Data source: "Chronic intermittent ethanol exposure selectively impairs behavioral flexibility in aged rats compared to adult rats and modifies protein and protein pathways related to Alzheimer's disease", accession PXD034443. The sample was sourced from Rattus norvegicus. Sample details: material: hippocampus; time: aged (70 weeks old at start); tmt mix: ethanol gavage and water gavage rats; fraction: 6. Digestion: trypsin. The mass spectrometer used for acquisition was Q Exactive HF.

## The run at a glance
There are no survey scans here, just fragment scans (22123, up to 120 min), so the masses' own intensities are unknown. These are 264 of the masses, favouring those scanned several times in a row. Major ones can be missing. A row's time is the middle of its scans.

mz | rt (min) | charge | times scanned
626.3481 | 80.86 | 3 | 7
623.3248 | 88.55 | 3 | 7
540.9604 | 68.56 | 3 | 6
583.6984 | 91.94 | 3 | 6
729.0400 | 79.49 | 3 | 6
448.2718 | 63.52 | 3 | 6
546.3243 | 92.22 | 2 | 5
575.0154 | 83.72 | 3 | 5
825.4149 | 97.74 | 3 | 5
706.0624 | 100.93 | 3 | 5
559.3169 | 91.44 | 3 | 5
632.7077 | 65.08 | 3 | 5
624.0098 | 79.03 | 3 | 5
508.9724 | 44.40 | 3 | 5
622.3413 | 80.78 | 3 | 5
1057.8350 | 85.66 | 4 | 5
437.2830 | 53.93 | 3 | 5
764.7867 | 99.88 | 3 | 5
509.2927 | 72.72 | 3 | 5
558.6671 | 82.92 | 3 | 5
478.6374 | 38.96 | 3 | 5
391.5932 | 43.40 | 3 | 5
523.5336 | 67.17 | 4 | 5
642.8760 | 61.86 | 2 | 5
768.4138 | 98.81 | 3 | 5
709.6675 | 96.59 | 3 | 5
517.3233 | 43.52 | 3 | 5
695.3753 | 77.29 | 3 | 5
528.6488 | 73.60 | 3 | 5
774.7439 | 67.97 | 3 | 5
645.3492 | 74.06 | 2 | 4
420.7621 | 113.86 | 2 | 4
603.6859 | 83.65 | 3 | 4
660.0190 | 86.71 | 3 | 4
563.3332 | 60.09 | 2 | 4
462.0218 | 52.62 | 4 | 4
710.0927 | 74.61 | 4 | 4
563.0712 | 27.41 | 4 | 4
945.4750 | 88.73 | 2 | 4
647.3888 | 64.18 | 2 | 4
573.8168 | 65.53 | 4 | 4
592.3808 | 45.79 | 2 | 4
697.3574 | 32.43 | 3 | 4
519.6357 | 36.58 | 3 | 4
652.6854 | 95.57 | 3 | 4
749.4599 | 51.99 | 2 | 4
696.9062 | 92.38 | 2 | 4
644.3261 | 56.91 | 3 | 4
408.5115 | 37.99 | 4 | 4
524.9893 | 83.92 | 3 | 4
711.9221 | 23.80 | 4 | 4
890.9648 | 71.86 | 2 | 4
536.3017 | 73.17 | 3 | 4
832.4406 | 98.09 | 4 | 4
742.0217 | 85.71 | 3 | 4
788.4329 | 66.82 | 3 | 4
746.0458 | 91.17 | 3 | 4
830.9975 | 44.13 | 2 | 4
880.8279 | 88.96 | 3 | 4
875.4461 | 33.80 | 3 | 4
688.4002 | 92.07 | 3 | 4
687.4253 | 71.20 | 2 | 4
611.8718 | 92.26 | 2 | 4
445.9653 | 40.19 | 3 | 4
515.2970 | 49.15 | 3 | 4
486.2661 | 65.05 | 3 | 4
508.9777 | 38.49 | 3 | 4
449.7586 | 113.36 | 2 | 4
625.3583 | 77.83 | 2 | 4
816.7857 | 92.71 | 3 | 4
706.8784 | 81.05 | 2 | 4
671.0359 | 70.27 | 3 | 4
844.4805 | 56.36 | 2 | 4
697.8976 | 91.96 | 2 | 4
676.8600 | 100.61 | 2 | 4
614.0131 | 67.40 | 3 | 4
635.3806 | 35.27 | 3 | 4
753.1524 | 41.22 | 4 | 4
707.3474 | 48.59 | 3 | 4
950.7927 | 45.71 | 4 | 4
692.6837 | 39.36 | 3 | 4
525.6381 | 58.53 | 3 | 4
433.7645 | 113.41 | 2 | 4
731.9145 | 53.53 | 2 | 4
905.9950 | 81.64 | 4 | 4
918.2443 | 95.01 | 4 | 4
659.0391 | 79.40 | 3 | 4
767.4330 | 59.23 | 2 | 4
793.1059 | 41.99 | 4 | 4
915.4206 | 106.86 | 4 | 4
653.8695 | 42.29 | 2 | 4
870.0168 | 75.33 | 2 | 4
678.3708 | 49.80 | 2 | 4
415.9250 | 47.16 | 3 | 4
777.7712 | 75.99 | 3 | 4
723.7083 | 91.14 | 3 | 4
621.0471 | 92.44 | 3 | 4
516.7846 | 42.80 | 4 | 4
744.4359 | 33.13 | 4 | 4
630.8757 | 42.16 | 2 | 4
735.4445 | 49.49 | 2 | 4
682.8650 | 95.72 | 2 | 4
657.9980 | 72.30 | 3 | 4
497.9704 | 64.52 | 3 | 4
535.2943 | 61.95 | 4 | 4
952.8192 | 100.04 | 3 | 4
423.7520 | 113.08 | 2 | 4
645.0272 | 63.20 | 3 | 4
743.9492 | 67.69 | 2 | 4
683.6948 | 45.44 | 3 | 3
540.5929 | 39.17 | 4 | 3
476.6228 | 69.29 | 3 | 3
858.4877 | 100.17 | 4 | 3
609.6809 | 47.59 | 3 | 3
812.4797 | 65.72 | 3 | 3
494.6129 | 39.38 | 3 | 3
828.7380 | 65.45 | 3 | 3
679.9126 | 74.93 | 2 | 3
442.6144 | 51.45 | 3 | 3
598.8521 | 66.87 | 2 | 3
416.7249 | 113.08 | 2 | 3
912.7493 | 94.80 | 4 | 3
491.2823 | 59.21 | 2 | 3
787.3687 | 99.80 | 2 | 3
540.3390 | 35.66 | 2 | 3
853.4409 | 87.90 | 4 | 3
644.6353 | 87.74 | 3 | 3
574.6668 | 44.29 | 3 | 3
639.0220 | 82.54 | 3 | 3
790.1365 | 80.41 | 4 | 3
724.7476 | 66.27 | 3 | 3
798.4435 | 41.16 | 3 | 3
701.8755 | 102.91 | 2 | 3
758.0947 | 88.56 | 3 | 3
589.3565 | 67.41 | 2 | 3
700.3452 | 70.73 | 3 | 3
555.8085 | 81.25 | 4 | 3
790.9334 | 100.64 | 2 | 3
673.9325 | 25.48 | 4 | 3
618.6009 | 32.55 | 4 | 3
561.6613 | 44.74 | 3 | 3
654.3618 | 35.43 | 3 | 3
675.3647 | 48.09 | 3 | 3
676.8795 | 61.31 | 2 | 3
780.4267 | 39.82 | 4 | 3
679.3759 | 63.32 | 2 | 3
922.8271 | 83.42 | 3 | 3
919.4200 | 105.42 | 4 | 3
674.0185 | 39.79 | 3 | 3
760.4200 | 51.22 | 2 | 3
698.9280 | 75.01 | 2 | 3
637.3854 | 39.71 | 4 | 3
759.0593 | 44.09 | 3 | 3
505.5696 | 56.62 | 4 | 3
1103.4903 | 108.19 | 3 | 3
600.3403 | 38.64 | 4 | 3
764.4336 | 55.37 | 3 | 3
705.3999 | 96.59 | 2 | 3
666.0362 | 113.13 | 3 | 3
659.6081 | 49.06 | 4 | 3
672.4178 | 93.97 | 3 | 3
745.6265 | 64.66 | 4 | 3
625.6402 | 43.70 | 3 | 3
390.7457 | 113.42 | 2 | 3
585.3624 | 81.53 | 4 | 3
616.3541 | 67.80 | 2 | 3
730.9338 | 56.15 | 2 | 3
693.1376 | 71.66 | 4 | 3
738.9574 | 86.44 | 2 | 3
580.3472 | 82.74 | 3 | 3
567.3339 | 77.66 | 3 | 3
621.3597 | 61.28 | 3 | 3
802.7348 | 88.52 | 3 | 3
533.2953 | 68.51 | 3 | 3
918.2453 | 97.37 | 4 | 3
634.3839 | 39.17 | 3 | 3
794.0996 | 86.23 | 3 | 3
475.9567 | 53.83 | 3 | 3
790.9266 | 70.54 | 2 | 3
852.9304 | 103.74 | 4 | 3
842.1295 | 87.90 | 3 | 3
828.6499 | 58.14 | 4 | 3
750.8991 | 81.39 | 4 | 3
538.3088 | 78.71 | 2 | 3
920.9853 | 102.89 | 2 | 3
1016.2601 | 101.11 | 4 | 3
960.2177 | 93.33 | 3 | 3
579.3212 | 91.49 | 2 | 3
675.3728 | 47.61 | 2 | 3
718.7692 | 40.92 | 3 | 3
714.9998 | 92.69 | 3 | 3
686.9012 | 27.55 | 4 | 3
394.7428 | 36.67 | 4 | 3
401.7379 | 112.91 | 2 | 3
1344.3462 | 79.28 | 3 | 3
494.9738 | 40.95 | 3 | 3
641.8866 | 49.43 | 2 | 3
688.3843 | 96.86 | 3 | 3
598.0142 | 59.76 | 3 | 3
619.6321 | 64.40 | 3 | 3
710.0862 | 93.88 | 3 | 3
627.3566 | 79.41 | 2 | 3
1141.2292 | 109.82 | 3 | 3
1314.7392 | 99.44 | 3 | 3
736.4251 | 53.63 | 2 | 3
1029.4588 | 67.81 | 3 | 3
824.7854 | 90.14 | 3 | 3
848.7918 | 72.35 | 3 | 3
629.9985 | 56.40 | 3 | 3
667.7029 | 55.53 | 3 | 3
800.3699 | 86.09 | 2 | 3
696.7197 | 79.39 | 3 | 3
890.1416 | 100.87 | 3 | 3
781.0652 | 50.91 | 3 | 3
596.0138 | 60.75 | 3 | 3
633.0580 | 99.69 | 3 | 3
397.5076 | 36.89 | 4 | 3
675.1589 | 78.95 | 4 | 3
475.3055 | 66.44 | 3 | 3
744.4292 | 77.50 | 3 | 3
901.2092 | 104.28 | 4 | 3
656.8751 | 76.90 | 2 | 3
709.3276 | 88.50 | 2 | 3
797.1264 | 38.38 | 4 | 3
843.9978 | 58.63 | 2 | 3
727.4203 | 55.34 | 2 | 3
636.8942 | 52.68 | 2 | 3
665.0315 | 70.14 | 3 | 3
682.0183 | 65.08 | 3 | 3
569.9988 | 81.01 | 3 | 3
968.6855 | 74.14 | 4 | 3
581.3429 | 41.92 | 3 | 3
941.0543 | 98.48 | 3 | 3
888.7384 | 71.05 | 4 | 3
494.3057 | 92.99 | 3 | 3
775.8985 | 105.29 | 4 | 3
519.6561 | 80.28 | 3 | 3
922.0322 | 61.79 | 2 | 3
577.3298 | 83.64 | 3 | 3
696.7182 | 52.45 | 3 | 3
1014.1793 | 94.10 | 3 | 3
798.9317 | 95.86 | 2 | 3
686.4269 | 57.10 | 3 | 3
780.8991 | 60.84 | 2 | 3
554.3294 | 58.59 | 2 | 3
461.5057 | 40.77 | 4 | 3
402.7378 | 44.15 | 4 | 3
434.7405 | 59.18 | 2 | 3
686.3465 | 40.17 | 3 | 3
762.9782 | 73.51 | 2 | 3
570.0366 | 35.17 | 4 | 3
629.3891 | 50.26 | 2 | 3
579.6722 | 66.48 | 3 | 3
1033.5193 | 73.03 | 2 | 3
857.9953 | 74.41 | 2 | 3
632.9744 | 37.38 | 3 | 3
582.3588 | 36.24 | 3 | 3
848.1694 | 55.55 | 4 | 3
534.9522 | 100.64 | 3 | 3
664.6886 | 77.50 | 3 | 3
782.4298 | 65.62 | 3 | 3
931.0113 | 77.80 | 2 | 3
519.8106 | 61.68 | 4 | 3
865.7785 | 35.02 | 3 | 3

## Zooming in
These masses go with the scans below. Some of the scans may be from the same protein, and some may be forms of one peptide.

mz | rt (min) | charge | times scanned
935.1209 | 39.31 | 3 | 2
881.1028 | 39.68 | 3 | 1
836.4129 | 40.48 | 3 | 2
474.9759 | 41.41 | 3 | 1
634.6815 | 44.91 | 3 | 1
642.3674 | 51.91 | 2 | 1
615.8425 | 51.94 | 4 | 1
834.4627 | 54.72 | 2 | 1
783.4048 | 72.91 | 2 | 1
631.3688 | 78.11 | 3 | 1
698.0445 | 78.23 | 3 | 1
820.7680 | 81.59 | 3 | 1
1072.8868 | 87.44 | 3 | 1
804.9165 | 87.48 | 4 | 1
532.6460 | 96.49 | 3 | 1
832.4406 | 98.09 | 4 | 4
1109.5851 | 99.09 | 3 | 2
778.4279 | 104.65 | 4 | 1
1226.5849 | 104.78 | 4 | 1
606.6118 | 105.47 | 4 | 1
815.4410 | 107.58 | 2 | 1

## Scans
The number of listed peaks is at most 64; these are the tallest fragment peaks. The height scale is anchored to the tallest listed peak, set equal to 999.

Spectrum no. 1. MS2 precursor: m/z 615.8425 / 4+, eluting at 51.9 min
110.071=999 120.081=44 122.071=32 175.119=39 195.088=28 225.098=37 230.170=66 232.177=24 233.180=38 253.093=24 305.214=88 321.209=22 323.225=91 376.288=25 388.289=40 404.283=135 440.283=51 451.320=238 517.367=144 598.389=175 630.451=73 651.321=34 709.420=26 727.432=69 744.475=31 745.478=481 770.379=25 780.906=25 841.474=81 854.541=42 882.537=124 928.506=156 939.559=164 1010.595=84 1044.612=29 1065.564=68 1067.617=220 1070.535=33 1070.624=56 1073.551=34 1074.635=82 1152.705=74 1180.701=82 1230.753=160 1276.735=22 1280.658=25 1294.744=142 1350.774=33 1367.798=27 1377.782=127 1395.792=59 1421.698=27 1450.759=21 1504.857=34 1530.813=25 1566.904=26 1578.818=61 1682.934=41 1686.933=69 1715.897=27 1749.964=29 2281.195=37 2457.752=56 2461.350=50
Annotation:
m/z 110.071: immonium H
m/z 745.478: b4
m/z 451.320: y1
m/z 1067.617: b8
m/z 598.389: y2
m/z 939.559: b6
m/z 928.506: y5
m/z 517.367: b2
m/z 1294.744: b10
m/z 404.283: b1
m/z 1377.782: b11-H2O
m/z 882.537: b5
m/z 305.214: tag ion
m/z 1010.595: b7
m/z 1180.701: b9
m/z 841.474: y4
m/z 1152.705: a9
m/z 630.451: b3
m/z 727.432: y3
m/z 1065.564: y6
m/z 1578.818: y12
m/z 1395.792: b11
m/z 120.081: immonium F
m/z 854.541: a5
m/z 225.098: int(HS)
m/z 195.088: int(HG)
m/z 1367.798: a11
m/z 709.420: y3-H2O
m/z 1280.658: y8
m/z 780.906: y12-H2O++
m/z 376.288: a1
m/z 253.093: int(DH)
m/z 1276.735: b10-H2O
m/z 1450.759: y10
Candidates, best first:
  [+304.2071]-VLLDHGAGINTHSNEFK[+304.2071] (prob. 99%)
From: a variant or close relative of Ankyrin repeat domain-containing protein 17 (Ankrd17, A0A8I6AAR9)

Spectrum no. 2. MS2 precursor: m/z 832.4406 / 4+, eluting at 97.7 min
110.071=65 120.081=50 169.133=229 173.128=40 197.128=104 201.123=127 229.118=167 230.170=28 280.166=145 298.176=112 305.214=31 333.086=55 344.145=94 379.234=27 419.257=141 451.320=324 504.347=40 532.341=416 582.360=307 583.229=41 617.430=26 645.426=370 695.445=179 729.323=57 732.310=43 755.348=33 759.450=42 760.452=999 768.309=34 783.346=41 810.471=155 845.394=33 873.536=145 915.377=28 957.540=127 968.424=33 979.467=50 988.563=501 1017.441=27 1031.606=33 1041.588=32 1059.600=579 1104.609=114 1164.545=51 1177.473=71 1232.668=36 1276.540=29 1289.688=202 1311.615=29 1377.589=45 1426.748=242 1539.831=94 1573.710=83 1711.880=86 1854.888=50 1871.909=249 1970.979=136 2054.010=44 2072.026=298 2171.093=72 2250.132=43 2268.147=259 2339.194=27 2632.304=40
Annotation:
m/z 760.452: b4
m/z 1059.600: b7
m/z 988.563: b6
m/z 532.341: b2
m/z 645.426: b3
m/z 451.320: y1
m/z 582.360: y2
m/z 2072.026: y15
m/z 2268.147: y17
m/z 1871.909: y13
m/z 1426.748: y9
m/z 169.133: int(PV-CO)
m/z 1289.688: y8
m/z 695.445: y3
m/z 229.118: int(LD)
m/z 810.471: y4
m/z 873.536: b5
m/z 280.166: int(PVT-H2O)
m/z 419.257: b1
m/z 1970.979: y14
m/z 201.123: int(VT)
m/z 957.540: y5
m/z 1104.609: y6
m/z 298.176: int(PVT)
m/z 197.128: int(PV)
m/z 344.145: int(DID)
m/z 1539.831: y10
m/z 1711.880: y12
m/z 2171.093: y16
m/z 110.071: immonium H
m/z 333.086: int(C[+57.0215]GD)
m/z 1854.888: y13-NH3
m/z 120.081: immonium F
m/z 2054.010: y15-H2O
m/z 2250.132: y17-H2O
m/z 2632.304: b21
m/z 504.347: a2
m/z 173.128: int(VT-CO)
m/z 1232.668: y7
m/z 1031.606: a7
m/z 1041.588: b7-H2O
m/z 305.214: tag ion
m/z 2339.194: y18
m/z 617.430: a3
Candidates, best first:
  [+304.2071]-NLLDIDAPVTVC[+57.0215]GDIHGQFFDLMK[+304.2071] (prob. 99%)
From: Protein phosphatase 3 catalytic subunit alpha (Ppp3ca, P63329)

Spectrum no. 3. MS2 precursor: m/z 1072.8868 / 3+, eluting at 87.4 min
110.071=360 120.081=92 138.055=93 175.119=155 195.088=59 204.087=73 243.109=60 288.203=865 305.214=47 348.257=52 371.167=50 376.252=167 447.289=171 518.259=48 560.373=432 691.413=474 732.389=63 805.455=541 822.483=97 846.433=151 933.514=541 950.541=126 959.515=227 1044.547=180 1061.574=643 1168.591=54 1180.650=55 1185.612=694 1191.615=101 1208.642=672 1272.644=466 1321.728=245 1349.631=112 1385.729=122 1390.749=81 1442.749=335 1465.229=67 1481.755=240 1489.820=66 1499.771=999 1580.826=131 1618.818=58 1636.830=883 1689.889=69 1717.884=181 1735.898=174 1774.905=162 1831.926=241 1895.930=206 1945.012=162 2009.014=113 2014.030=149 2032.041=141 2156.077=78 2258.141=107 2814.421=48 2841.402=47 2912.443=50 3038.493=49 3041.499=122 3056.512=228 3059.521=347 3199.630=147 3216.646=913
Annotation:
m/z 1499.771: y14
m/z 3216.646: prec
m/z 1636.830: y15
m/z 288.203: y2
m/z 1185.612: y10
m/z 1208.642: b8
m/z 1061.574: b7
m/z 805.455: b5
m/z 933.514: b6
m/z 691.413: b4
m/z 1272.644: y11
m/z 560.373: b3
m/z 110.071: immonium H
m/z 1442.749: y13
m/z 1321.728: b9
m/z 1831.926: b14
m/z 1481.755: b10
m/z 959.515: y8
m/z 1895.930: y17
m/z 1717.884: b12
m/z 1044.547: b7-NH3
m/z 1735.898: y16
m/z 447.289: b2
m/z 376.252: b1
m/z 1774.905: b13
m/z 1945.012: b15
m/z 175.119: y1
m/z 846.433: y7
m/z 2014.030: b16-H2O
m/z 2032.041: b16
m/z 1580.826: b11
m/z 1385.729: y12
m/z 2009.014: y18
m/z 2258.141: b18
m/z 1191.615: b8-NH3
m/z 120.081: immonium F
m/z 2156.077: y19
m/z 1689.889: a12
m/z 1465.229: b24++
m/z 732.389: y6
m/z 243.109: int(NQ)
m/z 195.088: int(HG)
m/z 1618.818: y15-H2O
m/z 1180.650: a8
m/z 1168.591: y10-NH3
m/z 348.257: a1
m/z 371.167: int(NQQ)
m/z 2912.443: b24-NH3
m/z 2814.421: b23
m/z 518.259: y4
m/z 2841.402: y25
m/z 305.214: tag ion
Candidates, best first:
  [+304.2071]-AALMNQQFLC[+57.0215]VHGGLSPEINTLDDIR (prob. 99%)
From: Protein phosphatase 3 catalytic subunit alpha (Ppp3ca, P63329)

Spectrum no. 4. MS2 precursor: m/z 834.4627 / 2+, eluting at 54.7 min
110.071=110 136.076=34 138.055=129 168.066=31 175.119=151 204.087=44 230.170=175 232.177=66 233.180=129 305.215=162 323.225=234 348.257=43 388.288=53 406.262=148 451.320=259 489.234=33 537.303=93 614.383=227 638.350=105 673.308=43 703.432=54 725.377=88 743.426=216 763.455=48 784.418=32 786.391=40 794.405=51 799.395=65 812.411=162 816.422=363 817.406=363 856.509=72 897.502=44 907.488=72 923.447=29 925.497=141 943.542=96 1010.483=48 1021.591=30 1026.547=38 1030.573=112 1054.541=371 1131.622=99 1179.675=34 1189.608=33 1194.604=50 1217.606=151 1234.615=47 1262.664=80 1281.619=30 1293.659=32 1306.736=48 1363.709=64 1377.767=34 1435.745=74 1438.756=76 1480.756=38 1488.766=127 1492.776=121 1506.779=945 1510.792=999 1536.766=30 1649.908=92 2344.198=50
Annotation:
m/z 1054.541: b7
m/z 451.320: y1
m/z 614.383: y2
m/z 743.426: y3
m/z 305.215: tag ion
m/z 812.411: b5
m/z 1217.606: b8
m/z 406.262: b1
m/z 925.497: b6
m/z 1030.573: y6
m/z 638.350: b3
m/z 1131.622: y7
m/z 943.542: y5
m/z 537.303: b2
m/z 725.377: b4
m/z 1262.664: y8
m/z 907.488: b6-H2O
m/z 856.509: y4
m/z 794.405: b5-H2O
m/z 897.502: a6
m/z 1026.547: a7
m/z 136.076: immonium Y
m/z 1189.608: a8
m/z 784.418: a5
Candidates, best first:
  [+304.2071]-TMTSSLEYK[+304.2071] (prob. 99%)
From: CD166 antigen (Alcam, O35112)

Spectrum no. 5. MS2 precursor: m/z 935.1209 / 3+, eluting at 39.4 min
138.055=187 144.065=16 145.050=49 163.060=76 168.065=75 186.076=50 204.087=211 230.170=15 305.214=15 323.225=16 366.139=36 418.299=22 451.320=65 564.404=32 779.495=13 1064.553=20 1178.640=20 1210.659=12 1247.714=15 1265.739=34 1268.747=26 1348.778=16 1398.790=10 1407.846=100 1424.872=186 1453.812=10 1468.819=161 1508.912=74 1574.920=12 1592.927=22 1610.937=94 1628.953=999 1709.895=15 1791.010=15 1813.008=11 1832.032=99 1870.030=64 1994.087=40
Annotation: no assignments
Candidates, best first: not identified

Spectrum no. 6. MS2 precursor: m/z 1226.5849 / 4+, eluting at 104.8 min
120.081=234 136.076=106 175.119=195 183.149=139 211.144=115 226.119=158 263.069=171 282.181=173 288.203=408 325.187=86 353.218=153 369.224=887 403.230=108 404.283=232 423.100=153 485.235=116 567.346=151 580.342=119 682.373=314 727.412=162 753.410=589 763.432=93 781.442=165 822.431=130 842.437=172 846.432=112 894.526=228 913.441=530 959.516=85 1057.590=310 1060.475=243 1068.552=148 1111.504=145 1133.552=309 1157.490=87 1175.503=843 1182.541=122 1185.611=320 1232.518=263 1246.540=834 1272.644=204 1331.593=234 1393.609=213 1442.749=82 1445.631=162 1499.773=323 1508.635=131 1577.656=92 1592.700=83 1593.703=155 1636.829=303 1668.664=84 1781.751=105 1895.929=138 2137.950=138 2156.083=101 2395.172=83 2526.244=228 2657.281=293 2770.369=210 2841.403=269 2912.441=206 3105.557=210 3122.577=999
Compared with scan 3, the neutral mass is about 1686.67 Da heavier. Recurring here: that scan's y10, y11, y13, y14, y15, y17, y19 and y25.
Annotation:
m/z 3122.577: y28
m/z 1175.503: b7
m/z 1246.540: b8
m/z 753.410: b4
m/z 913.441: b5
m/z 288.203: y2
m/z 1499.773: y14
m/z 1185.611: y10
m/z 682.373: b3
m/z 1636.829: y15
m/z 2657.281: y23
m/z 2841.403: y25
m/z 1060.475: b6
m/z 120.081: immonium F
m/z 404.283: b1
m/z 2526.244: y22
m/z 1393.609: b9
m/z 3105.557: y28-NH3
m/z 2770.369: y24
m/z 2912.441: y26
m/z 1272.644: y11
m/z 175.119: y1
m/z 282.181: int(PLA)
m/z 263.069: int(M[+15.9949]D)
m/z 353.218: int(PLAA)
m/z 423.100: int(C[+57.0215]M[+15.9949]D)
m/z 567.346: b2
m/z 1111.504: b7-CH4SO
m/z 183.149: int(LP-CO)
m/z 1895.929: y17
m/z 1508.635: b10
m/z 1182.541: b8-CH4SO
m/z 211.144: int(LP)
m/z 846.432: y7
m/z 403.230: y3
m/z 136.076: immonium Y
m/z 1781.751: b12
m/z 2156.083: y19
m/z 1157.490: b7-H2O
m/z 959.516: y8
m/z 1668.664: b11
m/z 2395.172: y21-NH3
m/z 1442.749: y13
Candidates, best first:
  [+304.2071]-VYDAC[+57.0215]M[+15.9949]DAFDC[+57.0215]LPLAALMNQQFLC[+57.0215]VHGGLSPEINTLDDIR (prob. 99%)
From: Protein phosphatase 3 catalytic subunit alpha (Ppp3ca, P63329)

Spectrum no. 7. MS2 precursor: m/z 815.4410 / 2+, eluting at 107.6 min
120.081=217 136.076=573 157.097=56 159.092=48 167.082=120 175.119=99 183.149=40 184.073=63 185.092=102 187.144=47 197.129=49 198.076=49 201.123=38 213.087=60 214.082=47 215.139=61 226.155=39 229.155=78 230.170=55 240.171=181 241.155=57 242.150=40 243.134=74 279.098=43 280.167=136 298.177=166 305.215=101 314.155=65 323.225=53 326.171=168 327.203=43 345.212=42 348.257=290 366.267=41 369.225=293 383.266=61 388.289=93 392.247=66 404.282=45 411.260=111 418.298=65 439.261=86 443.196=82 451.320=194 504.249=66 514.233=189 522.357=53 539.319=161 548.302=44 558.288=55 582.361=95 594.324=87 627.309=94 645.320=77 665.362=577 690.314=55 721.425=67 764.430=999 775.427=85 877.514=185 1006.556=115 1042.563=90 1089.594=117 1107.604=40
Annotation:
m/z 764.430: b5
m/z 665.362: b4
m/z 136.076: immonium Y
m/z 877.514: b6
m/z 1089.594: b8-H2O
m/z 1006.556: b7
m/z 305.215: tag ion
m/z 594.324: b3
m/z 392.247: b1
m/z 1107.604: b8
m/z 242.150: int(AAV)
Candidates, best first:
  [+304.2071]-SMAAVLETLYDL (prob. 98%)
From: Glycogen debranching enzyme (Agl, A6HVA9)

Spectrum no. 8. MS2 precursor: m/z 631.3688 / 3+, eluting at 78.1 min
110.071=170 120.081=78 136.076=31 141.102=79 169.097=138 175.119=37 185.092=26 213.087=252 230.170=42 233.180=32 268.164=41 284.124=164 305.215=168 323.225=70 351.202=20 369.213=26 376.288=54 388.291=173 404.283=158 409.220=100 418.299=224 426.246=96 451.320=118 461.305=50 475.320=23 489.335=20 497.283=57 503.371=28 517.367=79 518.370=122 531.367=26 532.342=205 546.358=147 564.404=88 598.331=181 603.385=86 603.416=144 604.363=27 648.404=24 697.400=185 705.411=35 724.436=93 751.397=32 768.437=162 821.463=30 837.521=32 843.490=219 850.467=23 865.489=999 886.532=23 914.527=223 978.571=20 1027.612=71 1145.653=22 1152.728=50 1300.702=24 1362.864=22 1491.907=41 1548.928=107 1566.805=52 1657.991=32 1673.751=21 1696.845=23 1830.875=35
Annotation:
m/z 865.489: y9
m/z 213.087: int(PD)
m/z 418.299: b1
m/z 914.527: b7
m/z 843.490: b6
m/z 532.342: b3
m/z 697.400: y7
m/z 598.331: y6
m/z 305.215: tag ion
m/z 284.124: int(PDA)
m/z 768.437: y8
m/z 169.097: int(PA)
m/z 409.220: y4-NH3
m/z 426.246: y4
m/z 141.102: int(PA-CO)
m/z 1027.612: b8
m/z 497.283: y5
m/z 268.164: int(PAV)
m/z 175.119: y1
m/z 185.092: int(PD-CO)
m/z 369.213: int(PAVT)
m/z 475.320: b2
m/z 886.532: a7
m/z 978.571: y10
Candidates, best first:
  [+304.2071]-IGGVPDALPAVTAPGPR (prob. 99%)
From: RCG53787 (Pdcd2l, A6JA87)

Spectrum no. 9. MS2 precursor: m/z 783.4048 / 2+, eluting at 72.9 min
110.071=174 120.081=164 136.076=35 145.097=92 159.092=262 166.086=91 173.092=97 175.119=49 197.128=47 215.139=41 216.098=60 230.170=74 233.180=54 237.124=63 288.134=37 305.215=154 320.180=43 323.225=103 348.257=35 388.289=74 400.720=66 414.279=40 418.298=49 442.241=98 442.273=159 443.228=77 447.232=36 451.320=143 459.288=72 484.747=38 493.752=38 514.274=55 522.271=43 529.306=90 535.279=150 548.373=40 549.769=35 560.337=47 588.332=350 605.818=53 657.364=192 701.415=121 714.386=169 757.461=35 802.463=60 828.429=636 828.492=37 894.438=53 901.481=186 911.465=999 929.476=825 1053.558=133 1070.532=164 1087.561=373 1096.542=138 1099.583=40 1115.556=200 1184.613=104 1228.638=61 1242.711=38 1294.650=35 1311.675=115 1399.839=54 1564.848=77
Annotation:
m/z 911.465: b6-H2O
m/z 929.476: b6
m/z 828.429: b5
m/z 1087.561: a7
m/z 159.092: immonium W
m/z 1115.556: b7
m/z 657.364: b3
m/z 901.481: a6
m/z 110.071: immonium H
m/z 714.386: b4
m/z 120.081: immonium F
m/z 442.273: b1
m/z 305.215: tag ion
m/z 1311.675: b9-H2O
m/z 173.092: int(TA)
m/z 145.097: int(TA-CO)
m/z 166.086: y1
m/z 529.306: b2
m/z 237.124: y2
m/z 1228.638: b8
m/z 216.098: int(SQ)
m/z 605.818: b8-H2O++
m/z 197.128: int(LT-H2O)
m/z 215.139: int(LT)
m/z 414.279: a1
m/z 288.134: int(TW)
m/z 549.769: b7-NH3++
Candidates, best first:
  [+304.2071]-HSQGNTWLTAF (prob. 99%)
From: Alpha-1-macroglobulin (A1m, Q63041)

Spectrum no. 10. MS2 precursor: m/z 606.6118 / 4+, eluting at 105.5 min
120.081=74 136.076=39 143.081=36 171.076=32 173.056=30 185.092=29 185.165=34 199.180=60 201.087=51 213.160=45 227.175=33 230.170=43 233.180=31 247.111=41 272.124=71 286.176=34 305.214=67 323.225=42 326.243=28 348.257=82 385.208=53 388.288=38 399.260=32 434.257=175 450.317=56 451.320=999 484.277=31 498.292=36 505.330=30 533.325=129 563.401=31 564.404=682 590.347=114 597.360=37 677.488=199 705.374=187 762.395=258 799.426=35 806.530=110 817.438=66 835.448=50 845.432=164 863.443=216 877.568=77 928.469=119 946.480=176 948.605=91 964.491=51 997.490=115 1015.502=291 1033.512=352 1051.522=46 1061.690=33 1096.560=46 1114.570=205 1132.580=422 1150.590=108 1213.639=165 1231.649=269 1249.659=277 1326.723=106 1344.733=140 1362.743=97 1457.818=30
Annotation:
m/z 451.320: y1
m/z 564.404: y2
m/z 1132.580: b9-H2O
m/z 1033.512: b8-H2O
m/z 1249.659: b10
m/z 1231.649: b10-H2O
m/z 762.395: b5
m/z 863.443: b6
m/z 677.488: y3
m/z 705.374: b4
m/z 946.480: b7-H2O
m/z 434.257: b1
m/z 845.432: b6-H2O
m/z 1344.733: b11-H2O
m/z 533.325: b2
m/z 590.347: b3
m/z 806.530: y4
m/z 1150.590: b9
m/z 1362.743: b11
m/z 948.605: y6
m/z 877.568: y5
m/z 272.124: int(VGD)
m/z 305.214: tag ion
m/z 199.180: int(II-CO)
m/z 385.208: int(IAAE)
m/z 964.491: b7
m/z 201.087: int(AE)
m/z 835.448: a6
m/z 1051.522: b8
m/z 213.160: int(VI)
m/z 143.081: int(AA)
m/z 286.176: int(SVV)
m/z 185.165: int(VI-CO)
m/z 227.175: int(II)
m/z 1061.690: y7
m/z 399.260: int(SVVI)
m/z 505.330: a2
m/z 1457.818: b12-H2O
m/z 173.056: int(GD)
m/z 326.243: int(VII)
Candidates, best first:
  [+304.2071]-EVGDGTTSVVIIAAELLK[+304.2071] (prob. 99%)
From: T-complex protein 1 subunit alpha (Tcp1, P28480)

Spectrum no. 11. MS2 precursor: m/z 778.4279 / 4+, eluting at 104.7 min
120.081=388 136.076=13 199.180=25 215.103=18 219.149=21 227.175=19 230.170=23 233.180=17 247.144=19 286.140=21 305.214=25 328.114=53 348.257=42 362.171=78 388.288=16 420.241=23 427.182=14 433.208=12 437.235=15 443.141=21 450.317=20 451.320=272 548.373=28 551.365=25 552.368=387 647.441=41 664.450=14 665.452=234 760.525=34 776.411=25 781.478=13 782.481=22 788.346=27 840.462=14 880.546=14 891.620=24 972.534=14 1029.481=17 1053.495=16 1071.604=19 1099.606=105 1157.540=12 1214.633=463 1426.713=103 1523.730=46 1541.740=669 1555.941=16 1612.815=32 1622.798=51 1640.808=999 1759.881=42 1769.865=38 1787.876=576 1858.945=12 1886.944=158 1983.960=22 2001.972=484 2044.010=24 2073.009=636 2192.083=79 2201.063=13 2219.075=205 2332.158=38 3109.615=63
Annotation:
m/z 1640.808: b9
m/z 1541.740: b8
m/z 2073.009: b13
m/z 1787.876: b10
m/z 2001.972: b12
m/z 1214.633: b5
m/z 120.081: immonium F
m/z 552.368: y2
m/z 451.320: y1
m/z 665.452: y3
m/z 1886.944: b11
m/z 1099.606: b4
m/z 1426.713: b7
m/z 362.171: int(DVF)
m/z 328.114: int(DPD)
m/z 1622.798: b9-H2O
m/z 1523.730: b8-H2O
m/z 1759.881: a10
m/z 647.441: y3-H2O
m/z 1769.865: b10-H2O
m/z 760.525: y4-H2O
m/z 1612.815: a9
m/z 305.214: tag ion
m/z 199.180: int(LL-CO)
m/z 891.620: y5
m/z 420.241: b1
m/z 1983.960: b12-H2O
m/z 286.140: int(VDA)
m/z 219.149: int(VF-CO)
m/z 443.141: int(DPDD)
m/z 247.144: int(VF)
m/z 227.175: int(LL)
m/z 215.103: int(DV)
m/z 427.182: int(PDDV)
m/z 433.208: int(FVDA)
m/z 1858.945: a11
Candidates, best first:
  [+304.2071]-DC[+57.0215]SK[+304.2071]DPDDVFVDAFLLLTK[+304.2071] (prob. 99%)
From: Mitogen-activated protein kinase kinase kinase 4 (Map3k4, A0A8I5ZUS1)

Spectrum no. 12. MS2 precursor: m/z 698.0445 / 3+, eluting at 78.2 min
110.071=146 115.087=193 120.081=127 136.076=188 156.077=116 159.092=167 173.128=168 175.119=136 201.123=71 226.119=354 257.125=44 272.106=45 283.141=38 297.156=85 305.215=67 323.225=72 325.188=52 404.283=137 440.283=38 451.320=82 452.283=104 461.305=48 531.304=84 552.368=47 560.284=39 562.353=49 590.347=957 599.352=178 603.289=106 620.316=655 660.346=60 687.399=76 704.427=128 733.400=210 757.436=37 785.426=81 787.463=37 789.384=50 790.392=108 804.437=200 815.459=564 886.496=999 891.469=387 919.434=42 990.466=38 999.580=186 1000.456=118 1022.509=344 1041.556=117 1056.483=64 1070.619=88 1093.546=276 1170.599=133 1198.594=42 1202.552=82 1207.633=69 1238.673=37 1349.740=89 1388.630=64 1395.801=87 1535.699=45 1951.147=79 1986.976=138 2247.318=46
Annotation:
m/z 886.496: b6
m/z 590.347: b3
m/z 620.316: y6
m/z 815.459: b5
m/z 891.469: y9
m/z 226.119: int(PQ)
m/z 1022.509: y10
m/z 1093.546: y11
m/z 733.400: y7
m/z 804.437: y8
m/z 136.076: immonium Y
m/z 999.580: b7
m/z 404.283: b1
m/z 175.119: y1
m/z 603.289: y6-NH3
m/z 1070.619: b8
m/z 297.156: int(PQA)
m/z 687.399: b4
m/z 305.215: tag ion
m/z 562.353: a3
m/z 461.305: b2
m/z 283.141: int(PGAG)
m/z 787.463: a5
Candidates, best first:
  [+304.2071]-VGEPQALAMSAIPGAGYR (prob. 99%)
From: Alpha-1-macroglobulin (A1m, Q63041)

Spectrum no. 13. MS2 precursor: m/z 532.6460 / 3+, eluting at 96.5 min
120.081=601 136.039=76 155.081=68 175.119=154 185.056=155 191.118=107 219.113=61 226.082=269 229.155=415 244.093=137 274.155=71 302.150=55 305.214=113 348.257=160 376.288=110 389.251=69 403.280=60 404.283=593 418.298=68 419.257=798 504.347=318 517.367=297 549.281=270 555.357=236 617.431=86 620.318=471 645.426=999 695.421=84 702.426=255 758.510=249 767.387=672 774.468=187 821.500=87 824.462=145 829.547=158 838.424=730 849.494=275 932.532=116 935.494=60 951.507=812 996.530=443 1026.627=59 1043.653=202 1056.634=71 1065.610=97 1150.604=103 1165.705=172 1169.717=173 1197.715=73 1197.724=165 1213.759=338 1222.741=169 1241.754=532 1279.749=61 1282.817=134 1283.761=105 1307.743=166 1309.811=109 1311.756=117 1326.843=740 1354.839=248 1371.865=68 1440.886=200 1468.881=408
Annotation:
m/z 645.426: b3
m/z 951.507: y8
m/z 419.257: b1
m/z 838.424: y7
m/z 767.387: y6
m/z 120.081: immonium F
m/z 620.318: y5
m/z 504.347: a2
m/z 549.281: y4
m/z 758.510: b4
m/z 829.547: b5
m/z 175.119: y1
m/z 305.214: tag ion
m/z 191.118: int(AF-CO)
m/z 617.431: a3
m/z 389.251: y3
m/z 219.113: int(AF)
m/z 302.150: y5-NH3++
Candidates, best first:
  [+304.2071]-NIILAFAC[+57.0215]TLR (prob. 99%)
From: Glycogen debranching enzyme (Agl, A6HVA9)

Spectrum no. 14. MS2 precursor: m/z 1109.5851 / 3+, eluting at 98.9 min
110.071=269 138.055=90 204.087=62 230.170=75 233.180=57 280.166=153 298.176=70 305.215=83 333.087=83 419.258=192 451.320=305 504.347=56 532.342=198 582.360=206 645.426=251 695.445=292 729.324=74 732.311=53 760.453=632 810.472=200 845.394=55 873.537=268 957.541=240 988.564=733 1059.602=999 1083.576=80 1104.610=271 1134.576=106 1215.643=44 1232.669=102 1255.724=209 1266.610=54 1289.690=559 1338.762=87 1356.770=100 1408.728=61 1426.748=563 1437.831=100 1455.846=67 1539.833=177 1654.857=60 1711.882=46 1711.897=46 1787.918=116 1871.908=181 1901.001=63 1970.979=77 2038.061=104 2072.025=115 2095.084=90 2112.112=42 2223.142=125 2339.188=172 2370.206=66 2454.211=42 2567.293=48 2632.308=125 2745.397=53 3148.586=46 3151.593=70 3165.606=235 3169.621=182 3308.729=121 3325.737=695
Same neutral mass as scan 2, in a different charge state. Shared peaks include that scan's y8, y9, y10, y12, y13, y14, y15 and y18.
Annotation:
m/z 1059.602: b7
m/z 988.564: b6
m/z 760.453: b4
m/z 1426.748: y9
m/z 1289.690: y8
m/z 451.320: y1
m/z 695.445: y3
m/z 1104.610: y6
m/z 110.071: immonium H
m/z 873.537: b5
m/z 645.426: b3
m/z 957.541: y5
m/z 1255.724: b9
m/z 582.360: y2
m/z 810.472: y4
m/z 532.342: b2
m/z 419.258: b1
m/z 1871.908: y13
m/z 1539.833: y10
m/z 2339.188: y18
m/z 280.166: int(PVT-H2O)
m/z 2632.308: b21
m/z 2223.142: b18
m/z 1787.918: b14
m/z 2072.025: y15
m/z 1134.576: y17++
m/z 2038.061: b16
m/z 1232.669: y7
m/z 1437.831: b11-H2O
m/z 1356.770: b10
m/z 2095.084: b17
m/z 1338.762: b10-H2O
m/z 333.087: int(C[+57.0215]GD)
m/z 305.215: tag ion
m/z 1970.979: y14
m/z 298.176: int(PVT)
m/z 1455.846: b11
m/z 2370.206: b19
m/z 1901.001: b15
m/z 1408.728: y9-H2O
m/z 1654.857: y11
m/z 504.347: a2
m/z 2745.397: b22
m/z 2567.293: y20
m/z 1711.882: y12
m/z 1215.643: y7-NH3
m/z 2454.211: y19
Candidates, best first:
  [+304.2071]-NLLDIDAPVTVC[+57.0215]GDIHGQFFDLMK[+304.2071] (prob. 99%)
From: Protein phosphatase 3 catalytic subunit alpha (Ppp3ca, P63329)

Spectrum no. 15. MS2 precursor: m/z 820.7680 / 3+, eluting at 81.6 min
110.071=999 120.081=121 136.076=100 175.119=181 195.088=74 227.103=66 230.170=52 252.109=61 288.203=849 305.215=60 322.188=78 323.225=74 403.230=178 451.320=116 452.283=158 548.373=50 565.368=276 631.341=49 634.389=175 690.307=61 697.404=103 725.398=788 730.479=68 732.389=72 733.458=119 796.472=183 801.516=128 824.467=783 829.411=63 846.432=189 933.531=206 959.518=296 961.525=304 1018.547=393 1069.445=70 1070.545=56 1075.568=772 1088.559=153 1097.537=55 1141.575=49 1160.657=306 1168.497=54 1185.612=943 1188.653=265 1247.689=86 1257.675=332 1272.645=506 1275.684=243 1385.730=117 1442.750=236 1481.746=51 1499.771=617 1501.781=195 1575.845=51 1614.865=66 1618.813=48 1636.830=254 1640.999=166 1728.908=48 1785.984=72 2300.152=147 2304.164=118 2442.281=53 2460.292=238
Against scan 3, the neutral mass is about 756.36 Da lighter. The peaks in common include that scan's y7, y8, y10, y11, y12, y13, y14 and y15. Shifted by that mass: that scan's b8 to 452.283 (b1 here), b9 to 565.368 (b2 here), b10 to 725.398 (b3 here), b11 to 824.467 (b4 here), b12 to 961.525 (b5 here).
Annotation:
m/z 110.071: immonium H
m/z 1185.612: y10
m/z 288.203: y2
m/z 725.398: b3
m/z 824.467: b4
m/z 1075.568: b7
m/z 1499.771: y14
m/z 1272.645: y11
m/z 1018.547: b6
m/z 1257.675: b9-H2O
m/z 1160.657: a8
m/z 961.525: b5
m/z 959.518: y8
m/z 565.368: b2
m/z 1188.653: b8
m/z 1636.830: y15
m/z 1275.684: b9
m/z 2460.292: prec
m/z 1442.750: y13
m/z 933.531: a5
m/z 1501.781: b11
m/z 846.432: y7
m/z 796.472: a4
m/z 175.119: y1
m/z 403.230: y3
m/z 452.283: b1
m/z 1088.559: y9
m/z 120.081: immonium F
m/z 1385.730: y12
m/z 697.404: a3
m/z 1247.689: a9
m/z 195.088: int(HG)
m/z 732.389: y6
m/z 1614.865: b12
m/z 227.103: int(PE)
m/z 829.411: y7-NH3
m/z 252.109: int(HGG)
m/z 305.215: tag ion
m/z 1070.545: y9-H2O
m/z 631.341: y5
m/z 1728.908: b13
m/z 1618.813: y15-H2O
Candidates, best first:
  [+304.2071]-FLC[+57.0215]VHGGLSPEINTLDDIR (prob. 99%)
From: Protein phosphatase 3 catalytic subunit alpha (Ppp3ca, P63329)

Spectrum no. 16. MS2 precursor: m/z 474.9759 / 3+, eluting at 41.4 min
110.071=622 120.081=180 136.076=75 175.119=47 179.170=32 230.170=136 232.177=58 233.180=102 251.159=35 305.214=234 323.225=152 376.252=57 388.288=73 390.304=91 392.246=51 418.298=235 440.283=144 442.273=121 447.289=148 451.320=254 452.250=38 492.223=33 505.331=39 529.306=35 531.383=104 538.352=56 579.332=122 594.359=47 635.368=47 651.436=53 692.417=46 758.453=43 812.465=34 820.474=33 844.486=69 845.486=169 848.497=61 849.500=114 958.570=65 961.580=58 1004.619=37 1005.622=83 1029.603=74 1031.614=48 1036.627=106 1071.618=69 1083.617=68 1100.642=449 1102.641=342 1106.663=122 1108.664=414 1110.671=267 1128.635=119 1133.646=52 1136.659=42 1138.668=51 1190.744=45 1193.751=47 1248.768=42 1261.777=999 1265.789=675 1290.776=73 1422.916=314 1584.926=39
Annotation: no assignments
Candidates, best first: not identified

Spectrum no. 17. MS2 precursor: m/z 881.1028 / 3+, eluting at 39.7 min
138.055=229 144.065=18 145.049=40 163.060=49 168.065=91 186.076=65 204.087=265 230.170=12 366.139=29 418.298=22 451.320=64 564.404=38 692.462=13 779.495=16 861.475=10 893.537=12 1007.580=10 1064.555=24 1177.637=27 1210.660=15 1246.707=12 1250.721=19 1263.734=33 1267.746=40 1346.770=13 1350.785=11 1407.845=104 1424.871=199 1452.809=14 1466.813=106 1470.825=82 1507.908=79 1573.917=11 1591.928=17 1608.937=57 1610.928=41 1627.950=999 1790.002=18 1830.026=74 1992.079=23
Annotation:
m/z 1627.950: Y1
m/z 204.087: HexNAc oxonium
m/z 138.055: HexNAc fragment oxonium
m/z 1424.871: Y0
m/z 168.065: HexNAc-2H2O oxonium
m/z 186.076: HexNAc-H2O oxonium
m/z 451.320: y1
m/z 564.404: y2
m/z 366.139: HexHexNAc oxonium
m/z 418.298: b1
m/z 144.065: HexNAc fragment oxonium
m/z 779.495: y4
m/z 692.462: y3
m/z 893.537: y5
m/z 1007.580: y6
m/z 861.475: b5
Candidates, best first:
  [+304.2071]-LN[+1216.4229]NSQIK[+304.2071] (prob. 90%)
From: Lysosome-associated membrane glycoprotein 2 (Lamp2, P17046)

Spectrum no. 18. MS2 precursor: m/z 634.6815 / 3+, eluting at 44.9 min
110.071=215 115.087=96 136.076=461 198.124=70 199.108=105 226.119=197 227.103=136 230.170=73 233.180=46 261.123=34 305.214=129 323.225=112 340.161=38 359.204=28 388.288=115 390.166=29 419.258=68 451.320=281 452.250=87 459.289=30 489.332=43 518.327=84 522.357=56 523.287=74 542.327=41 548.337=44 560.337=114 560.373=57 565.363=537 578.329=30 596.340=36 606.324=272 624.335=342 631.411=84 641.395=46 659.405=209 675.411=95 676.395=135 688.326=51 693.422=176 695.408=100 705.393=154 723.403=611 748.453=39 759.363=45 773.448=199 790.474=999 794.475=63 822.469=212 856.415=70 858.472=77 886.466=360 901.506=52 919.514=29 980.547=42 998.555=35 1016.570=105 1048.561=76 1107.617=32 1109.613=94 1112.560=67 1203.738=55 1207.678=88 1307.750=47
Annotation:
m/z 790.474: y4
m/z 723.403: b4
m/z 565.363: y2
m/z 136.076: immonium Y
m/z 886.466: b5
m/z 624.335: b3
m/z 451.320: y1
m/z 606.324: b3-H2O
m/z 822.469: b5-CH4SO
m/z 659.405: b4-CH4SO
m/z 773.448: y4-NH3
m/z 226.119: int(PQ)
m/z 693.422: y3
m/z 705.393: b4-H2O
m/z 227.103: int(PE)
m/z 676.395: y3-NH3
m/z 305.214: tag ion
m/z 560.337: b3-CH4SO
m/z 1016.570: y6
m/z 199.108: int(PE-CO)
m/z 695.408: a4
m/z 675.411: y3-H2O
m/z 452.250: b1
m/z 858.472: a5
m/z 1048.561: b7-CH4SO
m/z 523.287: b2
m/z 198.124: int(PQ-CO)
m/z 1112.560: b7
m/z 901.506: y5-H2O
m/z 548.337: y2-NH3
m/z 340.161: int(PQN)
m/z 596.340: a3
m/z 998.555: y6-H2O
m/z 261.123: int(YP)
m/z 459.289: b2-CH4SO
m/z 390.166: int(YPE)
m/z 919.514: y5
Candidates, best first:
  [+304.2071]-M[+15.9949]ATVYPEPQNK[+304.2071] (prob. 99%)
From: NADP-dependent malic enzyme (Me1, P13697)

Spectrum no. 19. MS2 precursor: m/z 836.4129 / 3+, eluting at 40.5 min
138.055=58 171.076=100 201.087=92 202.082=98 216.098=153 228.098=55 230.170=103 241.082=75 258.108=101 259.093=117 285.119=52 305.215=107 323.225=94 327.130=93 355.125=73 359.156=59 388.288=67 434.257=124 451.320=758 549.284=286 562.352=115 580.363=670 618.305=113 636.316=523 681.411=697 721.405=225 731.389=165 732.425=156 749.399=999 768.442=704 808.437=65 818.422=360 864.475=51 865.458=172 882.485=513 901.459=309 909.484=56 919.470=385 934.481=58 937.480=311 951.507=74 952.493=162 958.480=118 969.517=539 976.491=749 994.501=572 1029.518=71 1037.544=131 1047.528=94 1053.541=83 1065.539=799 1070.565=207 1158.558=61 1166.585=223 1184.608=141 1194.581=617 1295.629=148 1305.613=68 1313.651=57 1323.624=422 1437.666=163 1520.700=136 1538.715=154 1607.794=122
Annotation:
m/z 749.399: b4
m/z 1065.539: b8
m/z 451.320: y1
m/z 976.491: b7-H2O
m/z 768.442: y4
m/z 681.411: y3
m/z 580.363: y2
m/z 1194.581: b9
m/z 994.501: b7
m/z 969.517: y6
m/z 636.316: b3
m/z 882.485: y5
m/z 1323.624: b10
m/z 919.470: b6-H2O
m/z 818.422: b5-H2O
m/z 937.480: b6
m/z 549.284: b2
m/z 721.405: a4
m/z 1166.585: a9
m/z 1070.565: y7
m/z 865.458: y5-NH3
m/z 731.389: b4-H2O
m/z 1437.666: b11
m/z 952.493: y6-NH3
m/z 1538.715: b12
m/z 216.098: int(NT)
m/z 1295.629: y9-H2O
m/z 1184.608: y8
m/z 1520.700: b12-H2O
m/z 1037.544: a8
m/z 434.257: b1
m/z 259.093: int(EE)
m/z 562.352: y2-H2O
m/z 618.305: b3-H2O
m/z 305.215: tag ion
m/z 258.108: int(GAE)
m/z 202.082: int(SN)
m/z 1047.528: b8-H2O
m/z 201.087: int(AE)
m/z 1053.541: y7-NH3
m/z 241.082: int(EE-H2O)
m/z 951.507: y6-H2O
m/z 1305.613: b10-H2O
m/z 359.156: int(TGAE)
m/z 1313.651: y9
m/z 909.484: a6
m/z 864.475: y5-H2O
Candidates, best first:
  [+304.2071]-EDSLSTGAEENTSNSTEK[+304.2071] (prob. 99%)
From: Isoform 3 of Breast carcinoma-amplified sequence 1 homolog (Bcas1, Q3ZB98-3)

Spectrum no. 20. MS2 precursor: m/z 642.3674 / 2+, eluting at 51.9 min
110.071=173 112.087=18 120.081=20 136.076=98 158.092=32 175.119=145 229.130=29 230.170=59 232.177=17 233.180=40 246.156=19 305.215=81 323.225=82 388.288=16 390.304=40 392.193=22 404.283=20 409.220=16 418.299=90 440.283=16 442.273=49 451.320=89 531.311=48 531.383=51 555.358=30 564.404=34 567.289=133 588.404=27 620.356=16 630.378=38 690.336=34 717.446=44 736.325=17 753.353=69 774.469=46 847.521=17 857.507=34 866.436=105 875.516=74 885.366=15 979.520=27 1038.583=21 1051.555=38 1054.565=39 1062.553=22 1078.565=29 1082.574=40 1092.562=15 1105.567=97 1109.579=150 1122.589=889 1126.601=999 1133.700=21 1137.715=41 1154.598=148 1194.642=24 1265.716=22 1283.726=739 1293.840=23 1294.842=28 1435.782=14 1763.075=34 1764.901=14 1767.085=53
Annotation:
m/z 1283.726: prec
m/z 175.119: y1
m/z 567.289: y5
m/z 866.436: y8
m/z 136.076: immonium Y
m/z 418.299: b1
m/z 305.215: tag ion
m/z 875.516: b6
m/z 753.353: y7
m/z 531.383: b2
m/z 774.469: b5
m/z 717.446: b4
m/z 390.304: a1
m/z 857.507: b6-H2O
m/z 158.092: y1-NH3
m/z 229.130: y2-NH3
m/z 588.404: b3
m/z 392.193: y3-NH3
m/z 1038.583: b7
m/z 246.156: y2
m/z 112.087: immonium R-NH3
m/z 847.521: a6
m/z 736.325: y7-NH3
m/z 409.220: y3
Candidates, best first:
  [+304.2071]-LLGEGTYAR (prob. 99%)
From: Glycogen debranching enzyme (Agl, A6HVA9)

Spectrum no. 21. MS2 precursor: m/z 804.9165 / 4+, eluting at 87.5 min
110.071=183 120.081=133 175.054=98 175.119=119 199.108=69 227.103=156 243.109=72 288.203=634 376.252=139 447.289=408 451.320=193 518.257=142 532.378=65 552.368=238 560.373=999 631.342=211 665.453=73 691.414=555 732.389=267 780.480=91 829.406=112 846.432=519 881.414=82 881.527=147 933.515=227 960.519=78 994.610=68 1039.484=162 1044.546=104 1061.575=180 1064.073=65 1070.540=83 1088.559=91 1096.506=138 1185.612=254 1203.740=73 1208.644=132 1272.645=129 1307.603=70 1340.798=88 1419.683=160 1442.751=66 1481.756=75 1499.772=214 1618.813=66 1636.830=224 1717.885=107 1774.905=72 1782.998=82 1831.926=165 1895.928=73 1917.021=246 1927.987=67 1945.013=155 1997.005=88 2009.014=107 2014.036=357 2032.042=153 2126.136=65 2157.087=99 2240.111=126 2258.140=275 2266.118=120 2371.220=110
Same neutral mass as scan 3, in a different charge state and at about the same time. Recurring here: scan 3's y7, y10, y11, y13, y14, y15, y17 and y18.
Annotation:
m/z 560.373: b3
m/z 288.203: y2
m/z 691.414: b4
m/z 846.432: y7
m/z 447.289: b2
m/z 2014.036: b16-H2O
m/z 2258.140: b18
m/z 732.389: y6
m/z 1185.612: y10
m/z 1917.021: a15
m/z 933.515: b6
m/z 1636.830: y15
m/z 1499.772: y14
m/z 631.342: y5
m/z 110.071: immonium H
m/z 1061.575: b7
m/z 1831.926: b14
m/z 227.103: int(PE)
m/z 1945.013: b15
m/z 2032.042: b16
m/z 518.257: y4
m/z 376.252: b1
m/z 120.081: immonium F
m/z 1208.644: b8
m/z 1272.645: y11
m/z 2240.111: b18-H2O
m/z 2266.118: y20-H2O
m/z 175.119: y1
m/z 829.406: y7-NH3
m/z 2371.220: b19
m/z 1717.885: b12
m/z 2009.014: y18
m/z 1044.546: b7-NH3
m/z 1088.559: y9
m/z 1070.540: y9-H2O
m/z 1481.756: b10
m/z 1895.928: y17
m/z 243.109: int(NQ)
m/z 1774.905: b13
m/z 199.108: int(PE-CO)
m/z 1927.987: b15-NH3
m/z 1618.813: y15-H2O
m/z 1442.751: y13
m/z 532.378: a3
Candidates, best first:
  [+304.2071]-AALMNQQFLC[+57.0215]VHGGLSPEINTLDDIR (prob. 99%)
From: Protein phosphatase 3 catalytic subunit alpha (Ppp3ca, P63329)

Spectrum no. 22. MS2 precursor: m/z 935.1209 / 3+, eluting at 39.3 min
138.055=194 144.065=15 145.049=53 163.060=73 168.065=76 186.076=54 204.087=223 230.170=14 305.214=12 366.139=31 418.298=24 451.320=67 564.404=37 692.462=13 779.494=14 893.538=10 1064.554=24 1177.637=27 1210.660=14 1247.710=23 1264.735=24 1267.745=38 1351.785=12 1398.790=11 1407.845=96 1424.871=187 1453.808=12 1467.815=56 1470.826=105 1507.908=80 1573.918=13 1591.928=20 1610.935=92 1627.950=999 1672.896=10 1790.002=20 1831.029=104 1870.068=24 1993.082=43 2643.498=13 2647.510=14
Annotation:
m/z 1627.950: Y1
m/z 204.087: HexNAc oxonium
m/z 138.055: HexNAc fragment oxonium
m/z 1424.871: Y0
m/z 1831.029: Y2
m/z 168.065: HexNAc-2H2O oxonium
m/z 451.320: y1
m/z 186.076: HexNAc-H2O oxonium
m/z 1993.082: Y3
m/z 564.404: y2
m/z 366.139: HexHexNAc oxonium
m/z 418.298: b1
m/z 144.065: HexNAc fragment oxonium
m/z 779.494: y4
m/z 692.462: y3
m/z 305.214: tag ion
m/z 893.538: y5
Candidates, best first:
  [+304.2071]-LN[+1378.4757]NSQIK[+304.2071] (prob. 90%)
From: Lysosome-associated membrane glycoprotein 2 (Lamp2, P17046)

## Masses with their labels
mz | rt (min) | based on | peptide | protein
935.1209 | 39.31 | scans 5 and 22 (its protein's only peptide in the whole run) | [+304.2071]-LN[+1378.4757]NSQIK[+304.2071] | Lamp2 (rests on one peptide)
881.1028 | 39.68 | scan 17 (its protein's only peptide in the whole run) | [+304.2071]-LN[+1216.4229]NSQIK[+304.2071] | Lamp2 (rests on one peptide)
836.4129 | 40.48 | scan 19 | [+304.2071]-EDSLSTGAEENTSNSTEK[+304.2071] | Bcas1
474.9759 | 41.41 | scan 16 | unlabelled | -
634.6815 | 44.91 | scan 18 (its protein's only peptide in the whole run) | [+304.2071]-M[+15.9949]ATVYPEPQNK[+304.2071] | Me1 (rests on one peptide)
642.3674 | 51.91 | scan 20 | [+304.2071]-LLGEGTYAR | Agl
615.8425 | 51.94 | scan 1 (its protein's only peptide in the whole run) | [+304.2071]-VLLDHGAGINTHSNEFK[+304.2071] | a variant or close relative of Ankrd17 (rests on one peptide)
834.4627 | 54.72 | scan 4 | [+304.2071]-TMTSSLEYK[+304.2071] | Alcam
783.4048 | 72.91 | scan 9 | [+304.2071]-HSQGNTWLTAF | A1m
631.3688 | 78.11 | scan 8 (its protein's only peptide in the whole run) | [+304.2071]-IGGVPDALPAVTAPGPR | Pdcd2l (rests on one peptide)
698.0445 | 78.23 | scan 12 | [+304.2071]-VGEPQALAMSAIPGAGYR | A1m
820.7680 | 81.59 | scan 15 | [+304.2071]-FLC[+57.0215]VHGGLSPEINTLDDIR | Ppp3ca
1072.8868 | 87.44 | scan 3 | [+304.2071]-AALMNQQFLC[+57.0215]VHGGLSPEINTLDDIR | Ppp3ca
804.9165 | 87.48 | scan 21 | [+304.2071]-AALMNQQFLC[+57.0215]VHGGLSPEINTLDDIR | Ppp3ca
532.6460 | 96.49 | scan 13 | [+304.2071]-NIILAFAC[+57.0215]TLR | Agl
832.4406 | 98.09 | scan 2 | [+304.2071]-NLLDIDAPVTVC[+57.0215]GDIHGQFFDLMK[+304.2071] | Ppp3ca
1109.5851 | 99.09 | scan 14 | [+304.2071]-NLLDIDAPVTVC[+57.0215]GDIHGQFFDLMK[+304.2071] | Ppp3ca
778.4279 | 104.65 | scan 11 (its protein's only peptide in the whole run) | [+304.2071]-DC[+57.0215]SK[+304.2071]DPDDVFVDAFLLLTK[+304.2071] | Map3k4 (rests on one peptide)
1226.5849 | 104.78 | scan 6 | [+304.2071]-VYDAC[+57.0215]M[+15.9949]DAFDC[+57.0215]LPLAALMNQQFLC[+57.0215]VHGGLSPEINTLDDIR | Ppp3ca
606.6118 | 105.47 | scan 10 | [+304.2071]-EVGDGTTSVVIIAAELLK[+304.2071] | Tcp1
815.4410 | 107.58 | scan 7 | [+304.2071]-SMAAVLETLYDL | Agl

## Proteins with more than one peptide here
- Scans 2, 3, 6, 14, 15 and 21: 4 peptides of Protein phosphatase 3 catalytic subunit alpha (Ppp3ca, P63329). These scans cover residues 77-100 and 174-213 of its 521 residues.
- Scans 7, 13 and 20: 3 peptides of Glycogen debranching enzyme (Agl, A6HVA9). These scans cover residues 1122-1132, 1139-1147 and 1521-1532 of its 1532 residues.
- Scans 9 and 12: 2 peptides of Alpha-1-macroglobulin (A1m, Q63041). These scans cover residues 701-718 and 1049-1059 of its 1500 residues.